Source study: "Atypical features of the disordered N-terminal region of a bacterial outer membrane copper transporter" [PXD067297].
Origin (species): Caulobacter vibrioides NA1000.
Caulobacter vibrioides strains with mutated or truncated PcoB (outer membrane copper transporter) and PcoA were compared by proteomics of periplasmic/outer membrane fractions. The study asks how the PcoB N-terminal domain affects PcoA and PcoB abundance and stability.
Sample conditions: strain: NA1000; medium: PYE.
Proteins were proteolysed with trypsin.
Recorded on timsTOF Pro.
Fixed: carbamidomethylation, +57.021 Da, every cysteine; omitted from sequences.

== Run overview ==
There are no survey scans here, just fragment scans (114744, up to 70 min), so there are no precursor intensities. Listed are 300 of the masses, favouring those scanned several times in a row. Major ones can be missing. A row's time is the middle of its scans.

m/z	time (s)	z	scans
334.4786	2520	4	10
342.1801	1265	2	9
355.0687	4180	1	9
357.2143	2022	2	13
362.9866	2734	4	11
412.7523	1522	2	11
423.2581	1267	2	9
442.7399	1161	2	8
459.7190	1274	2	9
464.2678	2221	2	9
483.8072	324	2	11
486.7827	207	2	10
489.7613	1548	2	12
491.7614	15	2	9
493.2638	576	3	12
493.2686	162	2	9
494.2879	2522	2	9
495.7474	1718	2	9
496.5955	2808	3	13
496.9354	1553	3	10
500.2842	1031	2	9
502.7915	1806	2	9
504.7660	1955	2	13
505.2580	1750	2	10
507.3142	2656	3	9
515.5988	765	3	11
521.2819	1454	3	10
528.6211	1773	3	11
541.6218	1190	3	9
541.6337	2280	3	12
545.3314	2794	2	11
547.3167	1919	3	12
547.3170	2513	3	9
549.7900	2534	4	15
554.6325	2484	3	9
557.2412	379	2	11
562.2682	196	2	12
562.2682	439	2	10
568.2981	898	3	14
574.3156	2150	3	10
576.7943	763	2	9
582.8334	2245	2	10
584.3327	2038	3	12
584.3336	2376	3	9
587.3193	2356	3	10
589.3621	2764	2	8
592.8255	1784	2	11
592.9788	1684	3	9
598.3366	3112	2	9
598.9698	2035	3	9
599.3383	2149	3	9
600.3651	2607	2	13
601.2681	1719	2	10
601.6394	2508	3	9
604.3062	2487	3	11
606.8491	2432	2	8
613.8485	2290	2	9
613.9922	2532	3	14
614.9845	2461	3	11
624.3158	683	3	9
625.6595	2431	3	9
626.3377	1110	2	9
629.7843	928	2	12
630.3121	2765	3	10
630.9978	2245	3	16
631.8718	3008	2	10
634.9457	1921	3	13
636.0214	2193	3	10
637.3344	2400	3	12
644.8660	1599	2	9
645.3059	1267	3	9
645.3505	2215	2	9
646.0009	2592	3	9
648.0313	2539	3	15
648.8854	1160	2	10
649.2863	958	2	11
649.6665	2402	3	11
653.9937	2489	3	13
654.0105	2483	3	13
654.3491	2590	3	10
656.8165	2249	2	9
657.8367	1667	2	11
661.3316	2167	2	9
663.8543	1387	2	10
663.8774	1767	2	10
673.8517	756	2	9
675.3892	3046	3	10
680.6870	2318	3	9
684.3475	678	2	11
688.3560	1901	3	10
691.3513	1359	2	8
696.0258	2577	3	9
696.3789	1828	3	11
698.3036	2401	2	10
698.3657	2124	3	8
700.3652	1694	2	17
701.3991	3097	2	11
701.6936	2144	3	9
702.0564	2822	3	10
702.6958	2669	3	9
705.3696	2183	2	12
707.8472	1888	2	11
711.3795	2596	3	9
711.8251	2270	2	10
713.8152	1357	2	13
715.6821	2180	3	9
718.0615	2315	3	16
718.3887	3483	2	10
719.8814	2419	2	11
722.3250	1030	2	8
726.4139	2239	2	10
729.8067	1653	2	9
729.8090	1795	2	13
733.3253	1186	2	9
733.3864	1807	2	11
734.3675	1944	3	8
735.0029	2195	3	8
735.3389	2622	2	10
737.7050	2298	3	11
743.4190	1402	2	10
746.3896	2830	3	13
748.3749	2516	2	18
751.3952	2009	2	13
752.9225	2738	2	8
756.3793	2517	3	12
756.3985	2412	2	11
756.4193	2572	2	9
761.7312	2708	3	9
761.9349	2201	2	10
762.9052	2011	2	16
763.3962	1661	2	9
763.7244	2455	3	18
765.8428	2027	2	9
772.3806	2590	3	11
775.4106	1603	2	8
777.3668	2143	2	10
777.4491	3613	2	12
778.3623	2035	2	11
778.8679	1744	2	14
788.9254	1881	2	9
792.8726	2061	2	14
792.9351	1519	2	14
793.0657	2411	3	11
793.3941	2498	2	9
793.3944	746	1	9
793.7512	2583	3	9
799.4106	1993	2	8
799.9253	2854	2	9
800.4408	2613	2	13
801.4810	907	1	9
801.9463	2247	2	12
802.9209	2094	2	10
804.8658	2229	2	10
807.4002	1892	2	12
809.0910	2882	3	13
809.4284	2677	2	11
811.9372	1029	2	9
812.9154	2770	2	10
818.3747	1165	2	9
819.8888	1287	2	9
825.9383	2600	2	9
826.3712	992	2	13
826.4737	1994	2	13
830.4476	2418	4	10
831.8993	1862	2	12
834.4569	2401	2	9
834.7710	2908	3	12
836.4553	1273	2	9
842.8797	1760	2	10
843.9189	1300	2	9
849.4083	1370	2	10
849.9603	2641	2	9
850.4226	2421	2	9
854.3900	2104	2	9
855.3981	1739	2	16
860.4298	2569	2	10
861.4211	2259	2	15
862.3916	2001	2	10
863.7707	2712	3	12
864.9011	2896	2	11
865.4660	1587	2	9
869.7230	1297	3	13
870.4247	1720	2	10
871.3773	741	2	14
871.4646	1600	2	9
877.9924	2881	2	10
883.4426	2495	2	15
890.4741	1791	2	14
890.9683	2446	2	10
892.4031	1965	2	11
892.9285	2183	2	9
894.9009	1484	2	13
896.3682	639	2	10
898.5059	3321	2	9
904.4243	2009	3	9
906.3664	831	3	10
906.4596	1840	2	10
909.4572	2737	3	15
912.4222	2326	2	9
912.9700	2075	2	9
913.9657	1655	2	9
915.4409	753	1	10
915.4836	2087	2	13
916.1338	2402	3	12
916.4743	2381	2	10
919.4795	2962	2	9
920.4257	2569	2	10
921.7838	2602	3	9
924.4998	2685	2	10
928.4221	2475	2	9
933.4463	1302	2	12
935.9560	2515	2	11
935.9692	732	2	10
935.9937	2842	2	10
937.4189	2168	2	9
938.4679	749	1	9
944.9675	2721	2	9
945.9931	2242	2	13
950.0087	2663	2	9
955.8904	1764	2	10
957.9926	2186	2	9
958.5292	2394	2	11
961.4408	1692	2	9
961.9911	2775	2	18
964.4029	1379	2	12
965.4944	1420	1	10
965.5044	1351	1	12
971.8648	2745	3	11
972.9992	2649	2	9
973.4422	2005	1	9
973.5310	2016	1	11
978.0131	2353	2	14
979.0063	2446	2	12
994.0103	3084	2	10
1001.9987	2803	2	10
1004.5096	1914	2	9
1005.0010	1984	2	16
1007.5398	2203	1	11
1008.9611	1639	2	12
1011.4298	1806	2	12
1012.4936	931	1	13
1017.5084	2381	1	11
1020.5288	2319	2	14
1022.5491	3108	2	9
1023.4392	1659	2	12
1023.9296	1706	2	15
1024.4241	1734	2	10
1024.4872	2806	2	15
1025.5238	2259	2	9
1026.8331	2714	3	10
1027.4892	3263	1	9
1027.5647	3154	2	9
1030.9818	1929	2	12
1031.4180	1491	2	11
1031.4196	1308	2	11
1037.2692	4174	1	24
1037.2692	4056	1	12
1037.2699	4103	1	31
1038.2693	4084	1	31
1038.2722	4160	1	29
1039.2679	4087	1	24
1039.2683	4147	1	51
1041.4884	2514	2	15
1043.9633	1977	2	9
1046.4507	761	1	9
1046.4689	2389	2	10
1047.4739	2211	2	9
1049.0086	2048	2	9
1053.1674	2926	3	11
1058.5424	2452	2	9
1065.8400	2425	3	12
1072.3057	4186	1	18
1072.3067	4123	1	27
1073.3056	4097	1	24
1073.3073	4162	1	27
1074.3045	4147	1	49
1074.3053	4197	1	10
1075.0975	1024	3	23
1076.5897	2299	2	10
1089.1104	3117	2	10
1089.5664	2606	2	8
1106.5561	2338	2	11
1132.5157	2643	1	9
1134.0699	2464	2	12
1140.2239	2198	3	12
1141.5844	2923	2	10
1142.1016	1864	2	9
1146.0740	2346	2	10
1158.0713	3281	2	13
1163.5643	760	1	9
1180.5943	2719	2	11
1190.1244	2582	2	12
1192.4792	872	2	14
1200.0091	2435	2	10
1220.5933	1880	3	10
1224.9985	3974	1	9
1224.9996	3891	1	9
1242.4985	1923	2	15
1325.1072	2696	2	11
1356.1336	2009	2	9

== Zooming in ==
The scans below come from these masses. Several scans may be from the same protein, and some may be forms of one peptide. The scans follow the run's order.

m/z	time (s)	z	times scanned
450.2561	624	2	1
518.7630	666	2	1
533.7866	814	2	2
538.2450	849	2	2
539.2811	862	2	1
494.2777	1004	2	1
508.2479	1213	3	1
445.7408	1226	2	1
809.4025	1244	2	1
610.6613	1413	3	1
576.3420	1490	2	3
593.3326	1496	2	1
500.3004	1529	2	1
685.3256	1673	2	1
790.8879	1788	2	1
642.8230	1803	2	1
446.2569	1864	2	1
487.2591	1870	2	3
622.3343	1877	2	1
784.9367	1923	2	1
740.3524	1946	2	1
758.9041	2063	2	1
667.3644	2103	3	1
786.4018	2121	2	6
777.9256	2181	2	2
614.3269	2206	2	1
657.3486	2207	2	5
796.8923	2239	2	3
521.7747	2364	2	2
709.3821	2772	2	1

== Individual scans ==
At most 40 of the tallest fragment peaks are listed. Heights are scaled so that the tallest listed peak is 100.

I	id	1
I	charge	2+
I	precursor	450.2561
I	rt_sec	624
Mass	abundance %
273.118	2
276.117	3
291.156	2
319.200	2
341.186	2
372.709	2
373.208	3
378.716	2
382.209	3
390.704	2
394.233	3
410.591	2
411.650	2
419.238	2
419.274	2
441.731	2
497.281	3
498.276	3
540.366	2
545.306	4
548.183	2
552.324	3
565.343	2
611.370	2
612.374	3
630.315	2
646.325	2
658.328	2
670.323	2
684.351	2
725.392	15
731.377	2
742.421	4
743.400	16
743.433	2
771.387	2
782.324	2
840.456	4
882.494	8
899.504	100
Peak annotations: 545.306 (y(5)), 743.400 (y(7)), 497.281 (b(5)), 725.392 (b(7)), 273.118 (y(2)-NH3), 899.504 (p)
Hits:
1. RPTAALDR	highly likely

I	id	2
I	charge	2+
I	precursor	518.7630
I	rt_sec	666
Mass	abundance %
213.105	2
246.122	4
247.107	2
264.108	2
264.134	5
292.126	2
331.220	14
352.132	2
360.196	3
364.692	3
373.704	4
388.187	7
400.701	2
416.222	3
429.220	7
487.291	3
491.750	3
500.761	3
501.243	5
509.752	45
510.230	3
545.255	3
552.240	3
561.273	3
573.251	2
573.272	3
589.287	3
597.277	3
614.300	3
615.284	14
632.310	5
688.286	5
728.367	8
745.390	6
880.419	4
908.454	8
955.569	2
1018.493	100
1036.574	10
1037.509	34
Peak annotations: 331.220 (y(2)), 561.273 (y(4)), 632.310 (y(5)), 745.390 (y(6)), 908.454 (y(7)), 292.126 (b(2)), 429.220 (y(3)-NH3), 614.300 (y(5)-H2O), 615.284 (y(5)-NH3), 728.367 (y(6)-NH3), 364.692 (y(6)-NH3 2+), 388.187 (b(3)-NH3), 573.272 (b(5)-H2O), 688.286 (b(6)-H2O), 264.134 (a(2)), 509.752 (p-H2O 2+)
Hits:
1. QYLADDRR	almost certain

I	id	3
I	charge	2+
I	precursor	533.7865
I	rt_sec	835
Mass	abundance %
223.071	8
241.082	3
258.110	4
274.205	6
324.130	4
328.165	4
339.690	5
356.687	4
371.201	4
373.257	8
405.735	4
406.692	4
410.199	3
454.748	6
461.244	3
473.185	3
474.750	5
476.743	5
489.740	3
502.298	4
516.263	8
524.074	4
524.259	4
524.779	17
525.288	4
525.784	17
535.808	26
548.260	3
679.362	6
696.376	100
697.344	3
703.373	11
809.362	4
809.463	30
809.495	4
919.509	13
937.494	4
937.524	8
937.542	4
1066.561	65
Peak annotations: 373.257 (y(3)), 502.298 (y(4)), 696.376 (y(6)), 809.463 (y(7)), 937.524 (y(8)), 258.110 (b(2)), 339.690 (y(6)-H2O 2+), 919.509 (y(8)-H2O), 241.082 (b(2)-NH3), 410.199 (b(4)-H2O), 524.779 (p-H2O 2+), 1066.561 (p), 324.130 (internal GHE)
Hits:
1. EQIGHEVVR	almost certain

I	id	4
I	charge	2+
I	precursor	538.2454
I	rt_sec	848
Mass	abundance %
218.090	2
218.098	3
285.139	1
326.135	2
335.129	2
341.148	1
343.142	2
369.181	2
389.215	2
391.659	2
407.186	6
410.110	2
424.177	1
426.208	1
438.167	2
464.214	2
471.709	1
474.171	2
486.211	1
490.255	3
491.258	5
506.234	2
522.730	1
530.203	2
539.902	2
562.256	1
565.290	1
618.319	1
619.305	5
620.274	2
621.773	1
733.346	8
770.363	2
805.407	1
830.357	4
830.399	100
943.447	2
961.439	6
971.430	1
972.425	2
Peak annotations: 389.215 (y(3)), 619.305 (y(5)), 733.346 (y(6)), 830.399 (y(7)), 961.439 (y(8)), 343.142 (b(3)), 407.186 (y(7)-NH3 2+), 218.098 (a(2)), 341.148 (internal PNE)
Hits:
1. NMPNETVDR	almost certain

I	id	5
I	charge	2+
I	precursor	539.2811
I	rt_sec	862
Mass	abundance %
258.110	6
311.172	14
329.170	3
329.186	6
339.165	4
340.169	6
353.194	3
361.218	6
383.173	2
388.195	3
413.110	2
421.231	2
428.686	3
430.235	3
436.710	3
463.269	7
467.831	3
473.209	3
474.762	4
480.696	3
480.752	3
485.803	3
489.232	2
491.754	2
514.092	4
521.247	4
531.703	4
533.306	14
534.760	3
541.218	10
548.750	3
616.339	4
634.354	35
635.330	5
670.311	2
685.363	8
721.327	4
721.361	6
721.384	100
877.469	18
Peak annotations: 361.218 (y(3)), 533.306 (y(5)), 634.354 (y(6)), 721.384 (y(7)), 877.469 (y(9)), 474.762 (y(10) 2+), 258.110 (b(3)), 616.339 (y(6)-H2O), 430.235 (y(9)-H2O 2+), 339.165 (b(4)-H2O)
Hits:
1. EAGVSTATVSR	almost certain

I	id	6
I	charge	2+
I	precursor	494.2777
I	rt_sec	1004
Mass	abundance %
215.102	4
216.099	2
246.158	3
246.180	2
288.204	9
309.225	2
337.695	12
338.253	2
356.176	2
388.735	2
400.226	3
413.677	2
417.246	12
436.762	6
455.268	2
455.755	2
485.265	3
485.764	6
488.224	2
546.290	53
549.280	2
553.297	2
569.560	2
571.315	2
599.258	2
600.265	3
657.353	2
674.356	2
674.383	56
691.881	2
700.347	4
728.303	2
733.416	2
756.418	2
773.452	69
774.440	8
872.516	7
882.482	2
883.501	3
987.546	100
Peak annotations: 288.204 (y(2)), 417.246 (y(3)), 546.290 (y(4)), 674.383 (y(5)), 337.695 (y(5) 2+), 773.452 (y(6)), 872.516 (y(7)), 436.762 (y(7) 2+), 215.102 (b(2)), 571.315 (b(5)), 700.347 (b(6)), 400.226 (y(3)-NH3), 657.353 (y(5)-NH3), 756.418 (y(6)-NH3), 553.297 (b(5)-H2O), 485.265 (p-H2O 2+), 485.764 (p-NH3 2+), 987.546 (p)
Hits:
1. DVVKEELR	almost certain

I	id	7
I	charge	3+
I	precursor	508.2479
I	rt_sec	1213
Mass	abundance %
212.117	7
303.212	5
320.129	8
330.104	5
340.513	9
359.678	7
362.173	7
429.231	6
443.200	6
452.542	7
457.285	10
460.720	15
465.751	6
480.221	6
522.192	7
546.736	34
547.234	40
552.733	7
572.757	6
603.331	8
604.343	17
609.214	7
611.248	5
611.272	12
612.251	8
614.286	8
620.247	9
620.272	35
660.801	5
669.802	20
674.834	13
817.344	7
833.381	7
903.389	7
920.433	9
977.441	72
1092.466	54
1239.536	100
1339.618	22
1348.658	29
Peak annotations: 303.212 (y(2)), 603.331 (y(4)), 833.381 (y(6)), 460.720 (y(7) 2+), 977.441 (y(8)), 1092.466 (y(9)), 546.736 (y(9) 2+), 1239.536 (y(10)), 620.272 (y(10) 2+), 669.802 (y(11) 2+), 903.389 (y(7)-NH3), 480.221 (y(8)-H2O 2+), 611.272 (y(10)-H2O 2+), 660.801 (y(11)-H2O 2+), 547.234 (y(9) 2+ 13C)
Hits:
1. AIVFDGSDDYHKR	almost certain

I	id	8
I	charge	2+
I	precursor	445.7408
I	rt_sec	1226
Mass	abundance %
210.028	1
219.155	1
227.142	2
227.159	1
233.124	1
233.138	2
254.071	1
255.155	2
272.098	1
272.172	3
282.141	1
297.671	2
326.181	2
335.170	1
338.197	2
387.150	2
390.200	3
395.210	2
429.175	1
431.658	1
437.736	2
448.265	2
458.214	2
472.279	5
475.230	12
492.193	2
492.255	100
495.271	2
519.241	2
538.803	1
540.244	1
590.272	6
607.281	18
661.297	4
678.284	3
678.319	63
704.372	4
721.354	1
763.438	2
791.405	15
Peak annotations: 492.255 (y(4)), 607.281 (y(5)), 678.319 (y(6)), 791.405 (y(7)), 475.230 (y(4)-NH3), 661.297 (y(6)-NH3)
Hits:
1. VLADPYGR	almost certain

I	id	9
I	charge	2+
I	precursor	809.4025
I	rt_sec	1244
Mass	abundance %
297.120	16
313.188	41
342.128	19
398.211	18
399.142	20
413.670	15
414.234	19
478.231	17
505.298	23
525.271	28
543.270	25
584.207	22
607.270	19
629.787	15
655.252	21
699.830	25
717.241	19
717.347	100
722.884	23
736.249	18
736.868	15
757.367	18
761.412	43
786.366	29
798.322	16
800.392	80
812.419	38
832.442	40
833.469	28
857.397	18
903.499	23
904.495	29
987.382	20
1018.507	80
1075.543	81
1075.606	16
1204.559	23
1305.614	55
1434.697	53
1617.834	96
Peak annotations: 505.298 (y(5)), 761.412 (y(8)), 832.442 (y(9)), 903.499 (y(10)), 1018.507 (y(11)), 1075.543 (y(12)), 1204.559 (y(13)), 1305.614 (y(14)), 717.347 (y(15) 2+), 313.188 (b(3)), 414.234 (b(4)), 543.270 (b(5)), 786.366 (b(8)), 857.397 (b(9)), 525.271 (b(5)-H2O), 800.392 (p-H2O 2+)
Hits:
1. ALQTEGDAAAANSSLAK	almost certain

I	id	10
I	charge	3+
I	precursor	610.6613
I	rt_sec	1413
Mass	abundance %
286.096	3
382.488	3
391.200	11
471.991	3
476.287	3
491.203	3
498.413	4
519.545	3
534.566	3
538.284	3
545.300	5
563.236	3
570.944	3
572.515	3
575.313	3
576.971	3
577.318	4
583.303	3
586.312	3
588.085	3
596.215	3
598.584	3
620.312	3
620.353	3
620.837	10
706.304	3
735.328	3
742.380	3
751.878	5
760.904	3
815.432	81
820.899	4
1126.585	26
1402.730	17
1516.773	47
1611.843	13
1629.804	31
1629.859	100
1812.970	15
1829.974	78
Peak annotations: 1126.585 (y(10)), 1402.730 (y(12)), 1516.773 (y(13)), 1629.859 (y(14)), 815.432 (y(14) 2+), 1611.843 (y(14)-H2O), 1829.974 (p), 391.200 (internal INY)
Hits:
1. TVINYLPEKDRPAGEK	highly likely

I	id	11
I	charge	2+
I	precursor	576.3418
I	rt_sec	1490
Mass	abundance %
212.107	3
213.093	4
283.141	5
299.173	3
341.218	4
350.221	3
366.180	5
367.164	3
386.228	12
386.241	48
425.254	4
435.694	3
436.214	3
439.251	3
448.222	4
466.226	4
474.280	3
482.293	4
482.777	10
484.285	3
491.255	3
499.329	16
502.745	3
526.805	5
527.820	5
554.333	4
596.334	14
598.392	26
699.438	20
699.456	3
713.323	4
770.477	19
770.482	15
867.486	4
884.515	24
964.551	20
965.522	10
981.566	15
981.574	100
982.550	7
Peak annotations: 386.241 (y(4)), 499.329 (y(5)), 598.392 (y(6)), 699.438 (y(7)), 350.221 (y(7) 2+), 770.477 (y(8)), 884.515 (y(9)), 981.574 (y(10)), 526.805 (y(11) 2+), 482.293 (y(5)-NH3), 341.218 (y(7)-H2O 2+), 867.486 (y(9)-NH3), 964.551 (y(10)-NH3), 482.777 (y(10)-NH3 2+), 436.214 (b(5)-NH3), 283.141 (internal APN)
Hits:
1. VAPNATVIPAAK	almost certain

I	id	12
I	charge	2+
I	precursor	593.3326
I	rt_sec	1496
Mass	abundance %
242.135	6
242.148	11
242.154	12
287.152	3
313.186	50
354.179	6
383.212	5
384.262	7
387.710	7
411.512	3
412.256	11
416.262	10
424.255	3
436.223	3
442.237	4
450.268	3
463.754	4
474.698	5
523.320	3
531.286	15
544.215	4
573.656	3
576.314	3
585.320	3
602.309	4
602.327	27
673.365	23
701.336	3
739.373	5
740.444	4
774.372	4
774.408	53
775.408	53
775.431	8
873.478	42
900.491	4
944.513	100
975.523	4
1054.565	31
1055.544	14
Peak annotations: 416.262 (y(3)), 531.286 (y(4)), 602.327 (y(5)), 673.365 (y(6)), 774.408 (y(7)), 387.710 (y(7) 2+), 873.478 (y(8)), 944.513 (y(9)), 242.148 (b(2)), 313.186 (b(3)), 412.256 (b(4)), 463.754 (y(9)-H2O 2+), 1054.565 (y(10)-H2O), 1055.544 (y(10)-NH3), 384.262 (a(4)), 775.408 (y(7) 13C)
Hits:
1. LQAVTAADIQR	almost certain

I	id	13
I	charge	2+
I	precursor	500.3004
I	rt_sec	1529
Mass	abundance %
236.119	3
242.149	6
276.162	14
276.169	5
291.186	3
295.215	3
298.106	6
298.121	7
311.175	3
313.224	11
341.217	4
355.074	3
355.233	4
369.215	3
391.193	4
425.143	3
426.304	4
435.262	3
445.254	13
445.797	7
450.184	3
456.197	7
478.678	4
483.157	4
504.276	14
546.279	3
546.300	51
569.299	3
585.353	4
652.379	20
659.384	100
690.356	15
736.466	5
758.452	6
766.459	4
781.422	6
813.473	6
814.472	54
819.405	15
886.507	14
Peak annotations: 445.254 (y(4)), 546.300 (y(5)), 659.384 (y(6)), 758.452 (y(7)), 886.507 (y(9)), 242.149 (b(3)), 341.217 (b(4)), 313.224 (a(4))
Hits:
1. LAGVLTAAQR	almost certain

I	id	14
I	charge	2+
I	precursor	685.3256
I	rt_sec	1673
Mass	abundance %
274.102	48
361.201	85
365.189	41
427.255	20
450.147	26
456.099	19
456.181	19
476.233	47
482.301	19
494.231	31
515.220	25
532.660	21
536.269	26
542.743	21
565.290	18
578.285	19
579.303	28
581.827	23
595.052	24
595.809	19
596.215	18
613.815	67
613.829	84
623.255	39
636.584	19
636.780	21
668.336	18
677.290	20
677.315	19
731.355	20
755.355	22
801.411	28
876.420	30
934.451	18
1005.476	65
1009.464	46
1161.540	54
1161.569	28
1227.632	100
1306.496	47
Peak annotations: 361.201 (y(2)), 476.233 (y(3)), 876.420 (y(7)), 1005.476 (y(8)), 1161.540 (y(10)), 365.189 (b(4)), 494.231 (b(5)), 1009.464 (b(10))
Hits:
1. HAGVEITADDWR	highly likely

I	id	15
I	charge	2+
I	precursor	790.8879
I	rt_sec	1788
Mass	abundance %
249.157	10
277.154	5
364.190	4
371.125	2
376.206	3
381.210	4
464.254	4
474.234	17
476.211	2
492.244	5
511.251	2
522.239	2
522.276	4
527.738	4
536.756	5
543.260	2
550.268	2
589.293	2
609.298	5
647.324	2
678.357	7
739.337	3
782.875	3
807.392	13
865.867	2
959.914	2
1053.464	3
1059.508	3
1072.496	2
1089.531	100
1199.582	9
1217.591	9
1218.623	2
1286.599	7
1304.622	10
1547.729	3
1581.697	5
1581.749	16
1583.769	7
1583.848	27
Peak annotations: 678.357 (y(6)), 807.392 (y(7)), 1089.531 (y(10)), 1217.591 (y(11)), 609.298 (y(11) 2+), 1304.622 (y(12)), 277.154 (b(2)), 364.190 (b(3)), 492.244 (b(4)), 589.293 (b(5)), 1059.508 (b(10)), 1072.496 (y(10)-NH3), 536.756 (y(10)-NH3 2+), 1199.582 (y(11)-H2O), 1286.599 (y(12)-H2O), 474.234 (b(4)-H2O), 249.157 (a(2))
Hits:
1. YLSQPGQEGVFEAR	almost certain

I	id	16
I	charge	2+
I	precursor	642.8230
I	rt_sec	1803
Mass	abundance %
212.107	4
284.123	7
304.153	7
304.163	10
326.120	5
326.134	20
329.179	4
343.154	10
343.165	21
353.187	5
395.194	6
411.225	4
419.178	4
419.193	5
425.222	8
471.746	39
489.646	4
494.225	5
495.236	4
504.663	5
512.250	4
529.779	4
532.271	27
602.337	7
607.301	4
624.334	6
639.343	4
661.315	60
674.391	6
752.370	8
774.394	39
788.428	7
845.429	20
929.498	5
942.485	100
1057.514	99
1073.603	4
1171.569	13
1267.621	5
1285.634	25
Peak annotations: 304.163 (y(2)), 419.193 (y(3)), 532.271 (y(4)), 661.315 (y(5)), 774.394 (y(6)), 845.429 (y(7)), 942.485 (y(8)), 471.746 (y(8) 2+), 1057.514 (y(9)), 1171.569 (y(10)), 343.165 (b(3)), 624.334 (b(6)), 326.134 (b(3)-NH3), 494.225 (b(5)-NH3), 607.301 (b(6)-NH3), 284.123 (internal DPA), 411.225 (internal PALE)
Hits:
1. INDPALEIDER	almost certain

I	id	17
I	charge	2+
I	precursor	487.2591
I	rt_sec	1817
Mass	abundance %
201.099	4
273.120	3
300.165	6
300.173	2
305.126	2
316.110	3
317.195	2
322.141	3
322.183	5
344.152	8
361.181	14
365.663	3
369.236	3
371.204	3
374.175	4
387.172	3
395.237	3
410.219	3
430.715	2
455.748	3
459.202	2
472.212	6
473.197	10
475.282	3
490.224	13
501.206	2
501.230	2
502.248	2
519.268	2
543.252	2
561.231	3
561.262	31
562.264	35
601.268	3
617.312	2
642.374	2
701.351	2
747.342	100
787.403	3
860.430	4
Peak annotations: 361.181 (y(3)), 490.224 (y(4)), 561.262 (y(5)), 747.342 (y(6)), 374.175 (y(6) 2+), 860.430 (y(7)), 430.715 (y(7) 2+), 273.120 (y(2)-NH3), 344.152 (y(3)-NH3), 472.212 (y(4)-H2O), 473.197 (y(4)-NH3), 543.252 (y(5)-H2O), 365.663 (y(6)-NH3 2+), 395.237 (b(3)-H2O), 371.204 (internal IWA)
Hits:
1. LIWAEADR	almost certain

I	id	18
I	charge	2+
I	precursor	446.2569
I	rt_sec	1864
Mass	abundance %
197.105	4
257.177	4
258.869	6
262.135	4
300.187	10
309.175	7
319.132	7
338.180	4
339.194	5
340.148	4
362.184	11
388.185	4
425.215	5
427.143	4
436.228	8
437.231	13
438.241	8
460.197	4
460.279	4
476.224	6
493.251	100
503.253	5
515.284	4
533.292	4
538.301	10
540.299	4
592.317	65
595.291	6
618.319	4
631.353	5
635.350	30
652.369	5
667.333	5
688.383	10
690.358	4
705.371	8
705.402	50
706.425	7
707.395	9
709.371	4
Peak annotations: 436.228 (y(4)), 493.251 (y(5)), 592.317 (y(6)), 705.402 (y(7)), 300.187 (b(3)), 362.184 (y(3)-NH3), 476.224 (y(5)-NH3), 688.383 (y(7)-NH3)
Hits:
1. SVLVGGFGR	almost certain

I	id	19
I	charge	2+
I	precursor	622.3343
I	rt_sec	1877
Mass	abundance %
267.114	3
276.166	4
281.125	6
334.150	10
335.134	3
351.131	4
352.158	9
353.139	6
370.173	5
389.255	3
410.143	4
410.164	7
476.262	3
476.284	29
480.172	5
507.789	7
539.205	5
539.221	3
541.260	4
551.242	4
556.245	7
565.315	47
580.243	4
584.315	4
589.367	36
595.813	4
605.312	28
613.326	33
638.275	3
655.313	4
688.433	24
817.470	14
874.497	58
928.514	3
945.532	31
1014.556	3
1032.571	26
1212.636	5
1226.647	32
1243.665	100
Peak annotations: 276.166 (y(2)), 389.255 (y(3)), 476.284 (y(4)), 589.367 (y(5)), 688.433 (y(6)), 817.470 (y(7)), 874.497 (y(8)), 945.532 (y(9)), 1032.571 (y(10)), 565.315 (y(11) 2+), 370.173 (b(4)), 556.245 (b(6)), 655.313 (b(7)), 928.514 (y(9)-NH3), 1014.556 (y(10)-H2O), 507.789 (y(10)-H2O 2+), 281.125 (b(3)-H2O), 352.158 (b(4)-H2O), 353.139 (b(4)-NH3), 410.164 (b(5)-NH3), 539.205 (b(6)-NH3), 638.275 (b(7)-NH3), 613.326 (p-H2O 2+), 1243.665 (p), 541.260 (internal PSAGEV)
Hits:
1. NPSAGEVISLTR	almost certain

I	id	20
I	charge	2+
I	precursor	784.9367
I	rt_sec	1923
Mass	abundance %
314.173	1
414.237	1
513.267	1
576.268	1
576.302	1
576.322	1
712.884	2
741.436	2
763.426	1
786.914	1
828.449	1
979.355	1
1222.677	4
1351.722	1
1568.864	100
Peak annotations: 828.449 (y(8)), 741.436 (b(7)), 576.322 (b(11) 2+), 1222.677 (b(12)), 1351.722 (b(13)), 1568.864 (p)
Hits:
1. VRDGLVTPAELAEAK	highly likely

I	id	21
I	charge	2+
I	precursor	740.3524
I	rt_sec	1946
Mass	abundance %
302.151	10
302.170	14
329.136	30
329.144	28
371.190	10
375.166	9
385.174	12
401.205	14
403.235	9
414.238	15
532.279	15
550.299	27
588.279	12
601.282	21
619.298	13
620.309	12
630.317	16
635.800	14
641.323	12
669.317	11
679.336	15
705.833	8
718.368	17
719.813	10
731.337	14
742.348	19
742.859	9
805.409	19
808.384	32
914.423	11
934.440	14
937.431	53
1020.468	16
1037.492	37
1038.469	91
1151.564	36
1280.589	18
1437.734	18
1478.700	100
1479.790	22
Peak annotations: 403.235 (y(3)), 550.299 (y(4)), 679.336 (y(5)), 808.384 (y(6)), 937.431 (y(7)), 1038.469 (y(8)), 1151.564 (y(9)), 1280.589 (y(10)), 669.317 (y(11) 2+), 329.144 (b(4)), 532.279 (y(4)-H2O), 1020.468 (y(8)-H2O), 731.337 (p-H2O 2+), 371.190 (internal AGEI), 401.205 (internal GEIT)
Hits:
1. AAGEITEEEFIDR	almost certain

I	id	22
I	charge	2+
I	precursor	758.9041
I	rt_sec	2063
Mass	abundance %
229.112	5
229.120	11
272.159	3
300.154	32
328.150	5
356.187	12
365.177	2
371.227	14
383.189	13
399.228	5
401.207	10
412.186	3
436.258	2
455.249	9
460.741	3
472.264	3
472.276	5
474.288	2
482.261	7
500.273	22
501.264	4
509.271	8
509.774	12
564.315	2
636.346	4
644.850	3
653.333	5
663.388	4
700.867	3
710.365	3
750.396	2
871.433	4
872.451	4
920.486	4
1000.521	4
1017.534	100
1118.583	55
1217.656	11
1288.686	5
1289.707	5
Peak annotations: 436.258 (y(4)), 564.315 (y(5)), 663.388 (y(6)), 920.486 (y(8)), 460.741 (y(8) 2+), 1017.534 (y(9)), 509.271 (y(9) 2+), 1118.583 (y(10)), 1217.656 (y(11)), 1288.686 (y(12)), 644.850 (y(12) 2+), 229.120 (b(2)), 300.154 (b(3)), 399.228 (b(4)), 500.273 (b(5)), 1000.521 (y(9)-NH3), 636.346 (y(12)-NH3 2+), 700.867 (y(13)-NH3 2+), 482.261 (b(5)-H2O), 272.159 (a(3)), 371.227 (a(4)), 472.276 (a(5)), 750.396 (p-NH3 2+), 328.150 (internal TPE), 401.207 (internal EAVT)
Hits:
1. VEAVTPEQVQAFAK	almost certain

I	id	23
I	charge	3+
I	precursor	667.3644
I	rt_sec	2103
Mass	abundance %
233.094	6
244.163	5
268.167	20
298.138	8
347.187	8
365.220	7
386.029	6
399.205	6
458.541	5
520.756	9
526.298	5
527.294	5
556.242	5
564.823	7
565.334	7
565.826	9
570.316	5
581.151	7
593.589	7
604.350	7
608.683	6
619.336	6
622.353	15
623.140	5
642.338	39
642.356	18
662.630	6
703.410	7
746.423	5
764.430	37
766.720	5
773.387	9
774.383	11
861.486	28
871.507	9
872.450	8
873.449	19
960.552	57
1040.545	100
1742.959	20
Peak annotations: 347.187 (y(3)), 642.338 (y(6)), 773.387 (y(7)), 872.450 (y(8)), 1040.545 (y(10)), 570.316 (y(11) 2+), 1742.959 (y(18)), 622.353 (b(6)), 764.430 (b(8)), 861.486 (b(9)), 960.552 (b(10)), 564.823 (b(12) 2+), 604.350 (b(6)-H2O), 746.423 (b(8)-H2O), 268.167 (internal PAV), 298.138 (internal PAE), 365.220 (internal PPAV), 399.205 (internal PAVM)
Hits:
1. EKPPAVAAPVPAVMPTPAEK	highly likely

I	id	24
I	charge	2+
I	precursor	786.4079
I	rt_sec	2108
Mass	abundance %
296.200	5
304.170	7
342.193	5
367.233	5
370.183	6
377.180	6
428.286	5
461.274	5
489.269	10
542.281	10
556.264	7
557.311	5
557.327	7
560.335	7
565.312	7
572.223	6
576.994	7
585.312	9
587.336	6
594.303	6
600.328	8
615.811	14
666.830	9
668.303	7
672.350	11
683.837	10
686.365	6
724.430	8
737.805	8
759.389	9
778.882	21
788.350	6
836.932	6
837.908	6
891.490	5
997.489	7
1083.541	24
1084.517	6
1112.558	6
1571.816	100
Peak annotations: 557.327 (y(5)), 686.365 (y(6)), 1083.541 (y(9)), 542.281 (y(9) 2+), 615.811 (y(10) 2+), 672.350 (y(11) 2+), 489.269 (b(4)), 1112.558 (b(9)), 997.489 (b(8)-H2O), 461.274 (a(4))
Hits:
1. EVIFPYHEPLAEK	almost certain

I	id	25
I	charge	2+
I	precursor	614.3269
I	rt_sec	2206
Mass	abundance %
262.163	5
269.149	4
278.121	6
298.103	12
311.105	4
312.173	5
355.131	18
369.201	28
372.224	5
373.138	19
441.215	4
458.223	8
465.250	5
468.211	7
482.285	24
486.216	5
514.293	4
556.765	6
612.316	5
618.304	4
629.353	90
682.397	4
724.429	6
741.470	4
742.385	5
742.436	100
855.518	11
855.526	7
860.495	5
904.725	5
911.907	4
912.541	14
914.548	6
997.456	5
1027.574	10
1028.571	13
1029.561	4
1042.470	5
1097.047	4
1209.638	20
Peak annotations: 312.173 (y(2)), 369.201 (y(3)), 482.285 (y(4)), 629.353 (y(5)), 742.436 (y(6)), 855.518 (y(7)), 912.541 (y(8)), 1027.574 (y(9)), 514.293 (y(9) 2+), 373.138 (b(4)), 486.216 (b(5)), 465.250 (y(4)-NH3), 612.316 (y(5)-NH3), 298.103 (b(3)-H2O), 355.131 (b(4)-H2O), 468.211 (b(5)-H2O), 458.223 (a(5))
Hits:
1. EADGLIFLGHR	almost certain

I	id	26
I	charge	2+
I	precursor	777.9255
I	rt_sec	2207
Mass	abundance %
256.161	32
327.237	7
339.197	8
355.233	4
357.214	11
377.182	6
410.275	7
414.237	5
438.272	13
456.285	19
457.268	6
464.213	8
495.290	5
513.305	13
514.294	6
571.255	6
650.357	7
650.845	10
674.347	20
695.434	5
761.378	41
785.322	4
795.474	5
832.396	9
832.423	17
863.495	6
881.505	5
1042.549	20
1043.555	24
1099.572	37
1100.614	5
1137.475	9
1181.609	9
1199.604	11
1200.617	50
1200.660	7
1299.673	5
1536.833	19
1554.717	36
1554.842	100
Peak annotations: 377.182 (y(3)), 464.213 (y(4)), 674.347 (y(6)), 761.378 (y(7)), 832.423 (y(8)), 1042.549 (y(10)), 1099.572 (y(11)), 1200.617 (y(12)), 1299.673 (y(13)), 650.357 (y(13) 2+), 256.161 (b(3)), 355.233 (b(4)), 456.285 (b(5)), 513.305 (b(6)), 881.505 (b(10)), 438.272 (b(5)-H2O), 495.290 (b(6)-H2O), 863.495 (b(10)-H2O), 327.237 (a(4)), 1554.842 (p), 357.214 (internal GVVT), 1043.555 (y(10) 13C)
Hits:
1. VGVVTGPLASPISSDR	almost certain

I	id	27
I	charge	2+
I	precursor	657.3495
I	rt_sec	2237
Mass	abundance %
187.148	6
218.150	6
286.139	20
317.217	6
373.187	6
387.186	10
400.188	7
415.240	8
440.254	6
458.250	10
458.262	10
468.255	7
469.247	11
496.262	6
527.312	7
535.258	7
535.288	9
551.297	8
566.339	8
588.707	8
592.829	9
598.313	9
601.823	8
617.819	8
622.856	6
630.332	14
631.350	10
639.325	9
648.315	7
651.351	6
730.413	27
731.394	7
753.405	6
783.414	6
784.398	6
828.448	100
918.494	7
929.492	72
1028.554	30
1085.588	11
Peak annotations: 218.150 (y(2)), 731.394 (y(7)), 828.448 (y(8)), 929.492 (y(9)), 1028.554 (y(10)), 286.139 (b(3))
Hits:
1. DGLVTPAELAEAK	highly likely

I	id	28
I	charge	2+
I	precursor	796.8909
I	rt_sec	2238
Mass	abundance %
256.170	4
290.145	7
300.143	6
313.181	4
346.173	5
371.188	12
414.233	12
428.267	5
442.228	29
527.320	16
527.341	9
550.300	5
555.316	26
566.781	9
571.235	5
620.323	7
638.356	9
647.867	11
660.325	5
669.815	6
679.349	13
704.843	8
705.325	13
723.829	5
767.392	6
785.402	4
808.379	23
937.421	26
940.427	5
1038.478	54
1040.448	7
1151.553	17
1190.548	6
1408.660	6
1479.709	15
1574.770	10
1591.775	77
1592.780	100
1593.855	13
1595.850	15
Compared with scan 21, this peptide measures about 113.08 Da heavier. Recurring here: that scan's y(4), y(5), y(6), y(7), y(8) and y(9). Moved by the same mass: that scan's b(4) to 442.228 (b(5) here).
Peak annotations: 290.145 (y(2)), 550.300 (y(4)), 679.349 (y(5)), 808.379 (y(6)), 937.421 (y(7)), 1038.478 (y(8)), 1151.553 (y(9)), 1408.660 (y(12)), 704.843 (y(12) 2+), 1479.709 (y(13)), 256.170 (b(3)), 442.228 (b(5)), 555.316 (b(6)), 785.402 (b(8)), 1190.548 (b(11)), 638.356 (b(7)-H2O), 767.392 (b(8)-H2O), 414.233 (a(5)), 527.320 (a(6)), 1592.780 (p)
Hits:
1. LAAGEITEEEFIDR	almost certain

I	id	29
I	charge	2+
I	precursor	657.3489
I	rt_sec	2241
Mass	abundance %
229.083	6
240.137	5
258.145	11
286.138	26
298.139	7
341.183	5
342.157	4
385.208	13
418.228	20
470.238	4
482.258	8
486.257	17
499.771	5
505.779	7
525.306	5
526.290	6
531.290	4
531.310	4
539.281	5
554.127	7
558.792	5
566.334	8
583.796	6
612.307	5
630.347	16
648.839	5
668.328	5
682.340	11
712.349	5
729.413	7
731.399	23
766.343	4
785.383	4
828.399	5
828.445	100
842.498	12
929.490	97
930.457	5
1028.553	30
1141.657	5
The same precursor as scan 27 and at about the same time. Shared peaks include scan 27's b(3), y(7), y(8), y(9) and y(10).
Peak annotations: 418.228 (y(4)), 531.310 (y(5)), 731.399 (y(7)), 828.445 (y(8)), 929.490 (y(9)), 1028.553 (y(10)), 1141.657 (y(11)), 286.138 (b(3)), 385.208 (b(4)), 486.257 (b(5)), 505.779 (y(10)-H2O 2+), 258.145 (a(3)), 648.839 (p-NH3 2+), 298.139 (internal PAE), 482.258 (internal PAELA)
Hits:
1. DGLVTPAELAEAK	almost certain

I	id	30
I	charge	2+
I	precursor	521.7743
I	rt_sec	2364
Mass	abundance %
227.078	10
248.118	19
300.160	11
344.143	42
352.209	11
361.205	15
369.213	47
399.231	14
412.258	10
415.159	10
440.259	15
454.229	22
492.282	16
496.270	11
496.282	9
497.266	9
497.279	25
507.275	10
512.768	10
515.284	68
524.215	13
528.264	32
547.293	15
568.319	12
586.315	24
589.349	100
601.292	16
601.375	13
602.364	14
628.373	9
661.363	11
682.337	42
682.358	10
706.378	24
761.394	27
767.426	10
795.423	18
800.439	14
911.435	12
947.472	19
Peak annotations: 248.118 (y(2)), 361.205 (y(3)), 515.284 (y(5)), 586.315 (y(6)), 528.264 (b(5)), 682.337 (b(7)), 795.423 (b(8)), 497.266 (y(5)-H2O), 911.435 (y(9)-H2O), 767.426 (a(8)), 512.768 (p-H2O 2+), 344.143 (internal DLD), 369.213 (internal PGLT)
Hits:
1. LDLDAPGLTQ	highly likely

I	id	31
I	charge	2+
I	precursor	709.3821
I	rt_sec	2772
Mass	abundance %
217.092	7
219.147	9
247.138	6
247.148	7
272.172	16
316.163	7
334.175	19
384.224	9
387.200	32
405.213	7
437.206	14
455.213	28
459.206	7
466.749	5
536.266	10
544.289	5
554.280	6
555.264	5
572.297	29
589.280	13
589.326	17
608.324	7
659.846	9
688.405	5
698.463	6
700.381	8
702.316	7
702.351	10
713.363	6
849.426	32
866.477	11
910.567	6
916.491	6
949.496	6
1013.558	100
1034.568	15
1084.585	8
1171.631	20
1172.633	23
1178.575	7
Peak annotations: 589.326 (y(5)), 688.405 (y(6)), 1013.558 (y(9)), 1084.585 (y(10)), 1171.631 (y(11)), 659.846 (y(12) 2+), 247.148 (b(2)), 334.175 (b(3)), 405.213 (b(4)), 572.297 (y(5)-NH3), 316.163 (b(3)-H2O), 387.200 (b(4)-H2O), 219.147 (a(2)), 700.381 (p-H2O 2+), 1172.633 (y(11) 13C)
Hits:
1. VFSAPDLVLEATR	highly likely

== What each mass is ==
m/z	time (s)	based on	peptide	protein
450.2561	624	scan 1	RPTAALDR	xylD
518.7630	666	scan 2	QYLADDRR	Peptidase, M16 family (A0A0H3CC94)
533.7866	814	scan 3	EQIGHEVVR	LacI-family transcriptional regulator (A0A0H3CA26)
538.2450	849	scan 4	NMPNETVDR	Peptidase, M16 family (A0A0H3CC94)
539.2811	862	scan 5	EAGVSTATVSR	LacI-family transcriptional regulator (A0A0H3CA26)
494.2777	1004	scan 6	DVVKEELR	Peptidase, M16 family (A0A0H3CC94)
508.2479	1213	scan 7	AIVFDGSDDYHKR	xylD
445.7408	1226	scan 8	VLADPYGR	Peptidase, M16 family (A0A0H3CC94)
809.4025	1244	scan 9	ALQTEGDAAAANSSLAK	Peptidase, M16 family (A0A0H3CC94)
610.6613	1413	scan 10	TVINYLPEKDRPAGEK	Peptidase, M16 family (A0A0H3CC94)
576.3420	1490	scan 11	VAPNATVIPAAK	Peptidase, M16 family (A0A0H3CC94)
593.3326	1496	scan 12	LQAVTAADIQR	Peptidase, M16 family (A0A0H3CC94)
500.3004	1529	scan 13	LAGVLTAAQR	LacI-family transcriptional regulator (A0A0H3CA26)
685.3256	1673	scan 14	HAGVEITADDWR	xylD
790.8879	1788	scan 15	YLSQPGQEGVFEAR	xylD
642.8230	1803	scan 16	INDPALEIDER	xylD
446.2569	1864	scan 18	SVLVGGFGR	Peptidase, M16 family (A0A0H3CC94)
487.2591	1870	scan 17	LIWAEADR	Peptidase, M16 family (A0A0H3CC94)
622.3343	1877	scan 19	NPSAGEVISLTR	Peptidase, M16 family (A0A0H3CC94)
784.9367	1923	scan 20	VRDGLVTPAELAEAK	Peptidase, M16 family (A0A0H3CC94)
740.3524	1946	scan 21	AAGEITEEEFIDR	xylD
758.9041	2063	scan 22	VEAVTPEQVQAFAK	Peptidase, M16 family (A0A0H3CC94)
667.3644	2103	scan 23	EKPPAVAAPVPAVMPTPAEK	Peptidase, M16 family (A0A0H3CC94)
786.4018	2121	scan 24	EVIFPYHEPLAEK	xylD
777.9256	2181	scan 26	VGVVTGPLASPISSDR	LacI-family transcriptional regulator (A0A0H3CA26)
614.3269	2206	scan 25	EADGLIFLGHR	LacI-family transcriptional regulator (A0A0H3CA26)
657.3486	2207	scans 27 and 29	DGLVTPAELAEAK	Peptidase, M16 family (A0A0H3CC94)
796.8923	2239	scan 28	LAAGEITEEEFIDR	xylD
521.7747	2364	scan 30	LDLDAPGLTQ	Peptidase, M16 family (A0A0H3CC94)
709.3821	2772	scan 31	VFSAPDLVLEATR	LacI-family transcriptional regulator (A0A0H3CA26)

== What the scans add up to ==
- Scans 1, 7, 14, 15, 16, 21, 24 and 28: 8 peptides of D-xylonate dehydratase (xylD, Q9A9Z2). These scans cover residues 100-107, 181-194, 294-305, 371-383 and 412-449 of its 595 residues.
- Scans 2, 4, 6, 8, 9, 10, 11, 12, 17, 18, 19, 20, 22, 23, 27, 29 and 30: 16 peptides of Peptidase, M16 family (CCNA_03699, A0A0H3CC94). These scans cover residues 101-109, 141-148, 164-171, 174-181, 373-387, 411-438, 442-465, 493-512, 816-827, 848-856, 888-901 and 927-948 of its 948 residues.
- Scans 3, 5, 13, 25, 26 and 31: 6 peptides of LacI-family transcriptional regulator (CCNA_01699, A0A0H3CA26). These scans cover residues 10-33, 115-125, 181-206 and 294-302 of its 335 residues.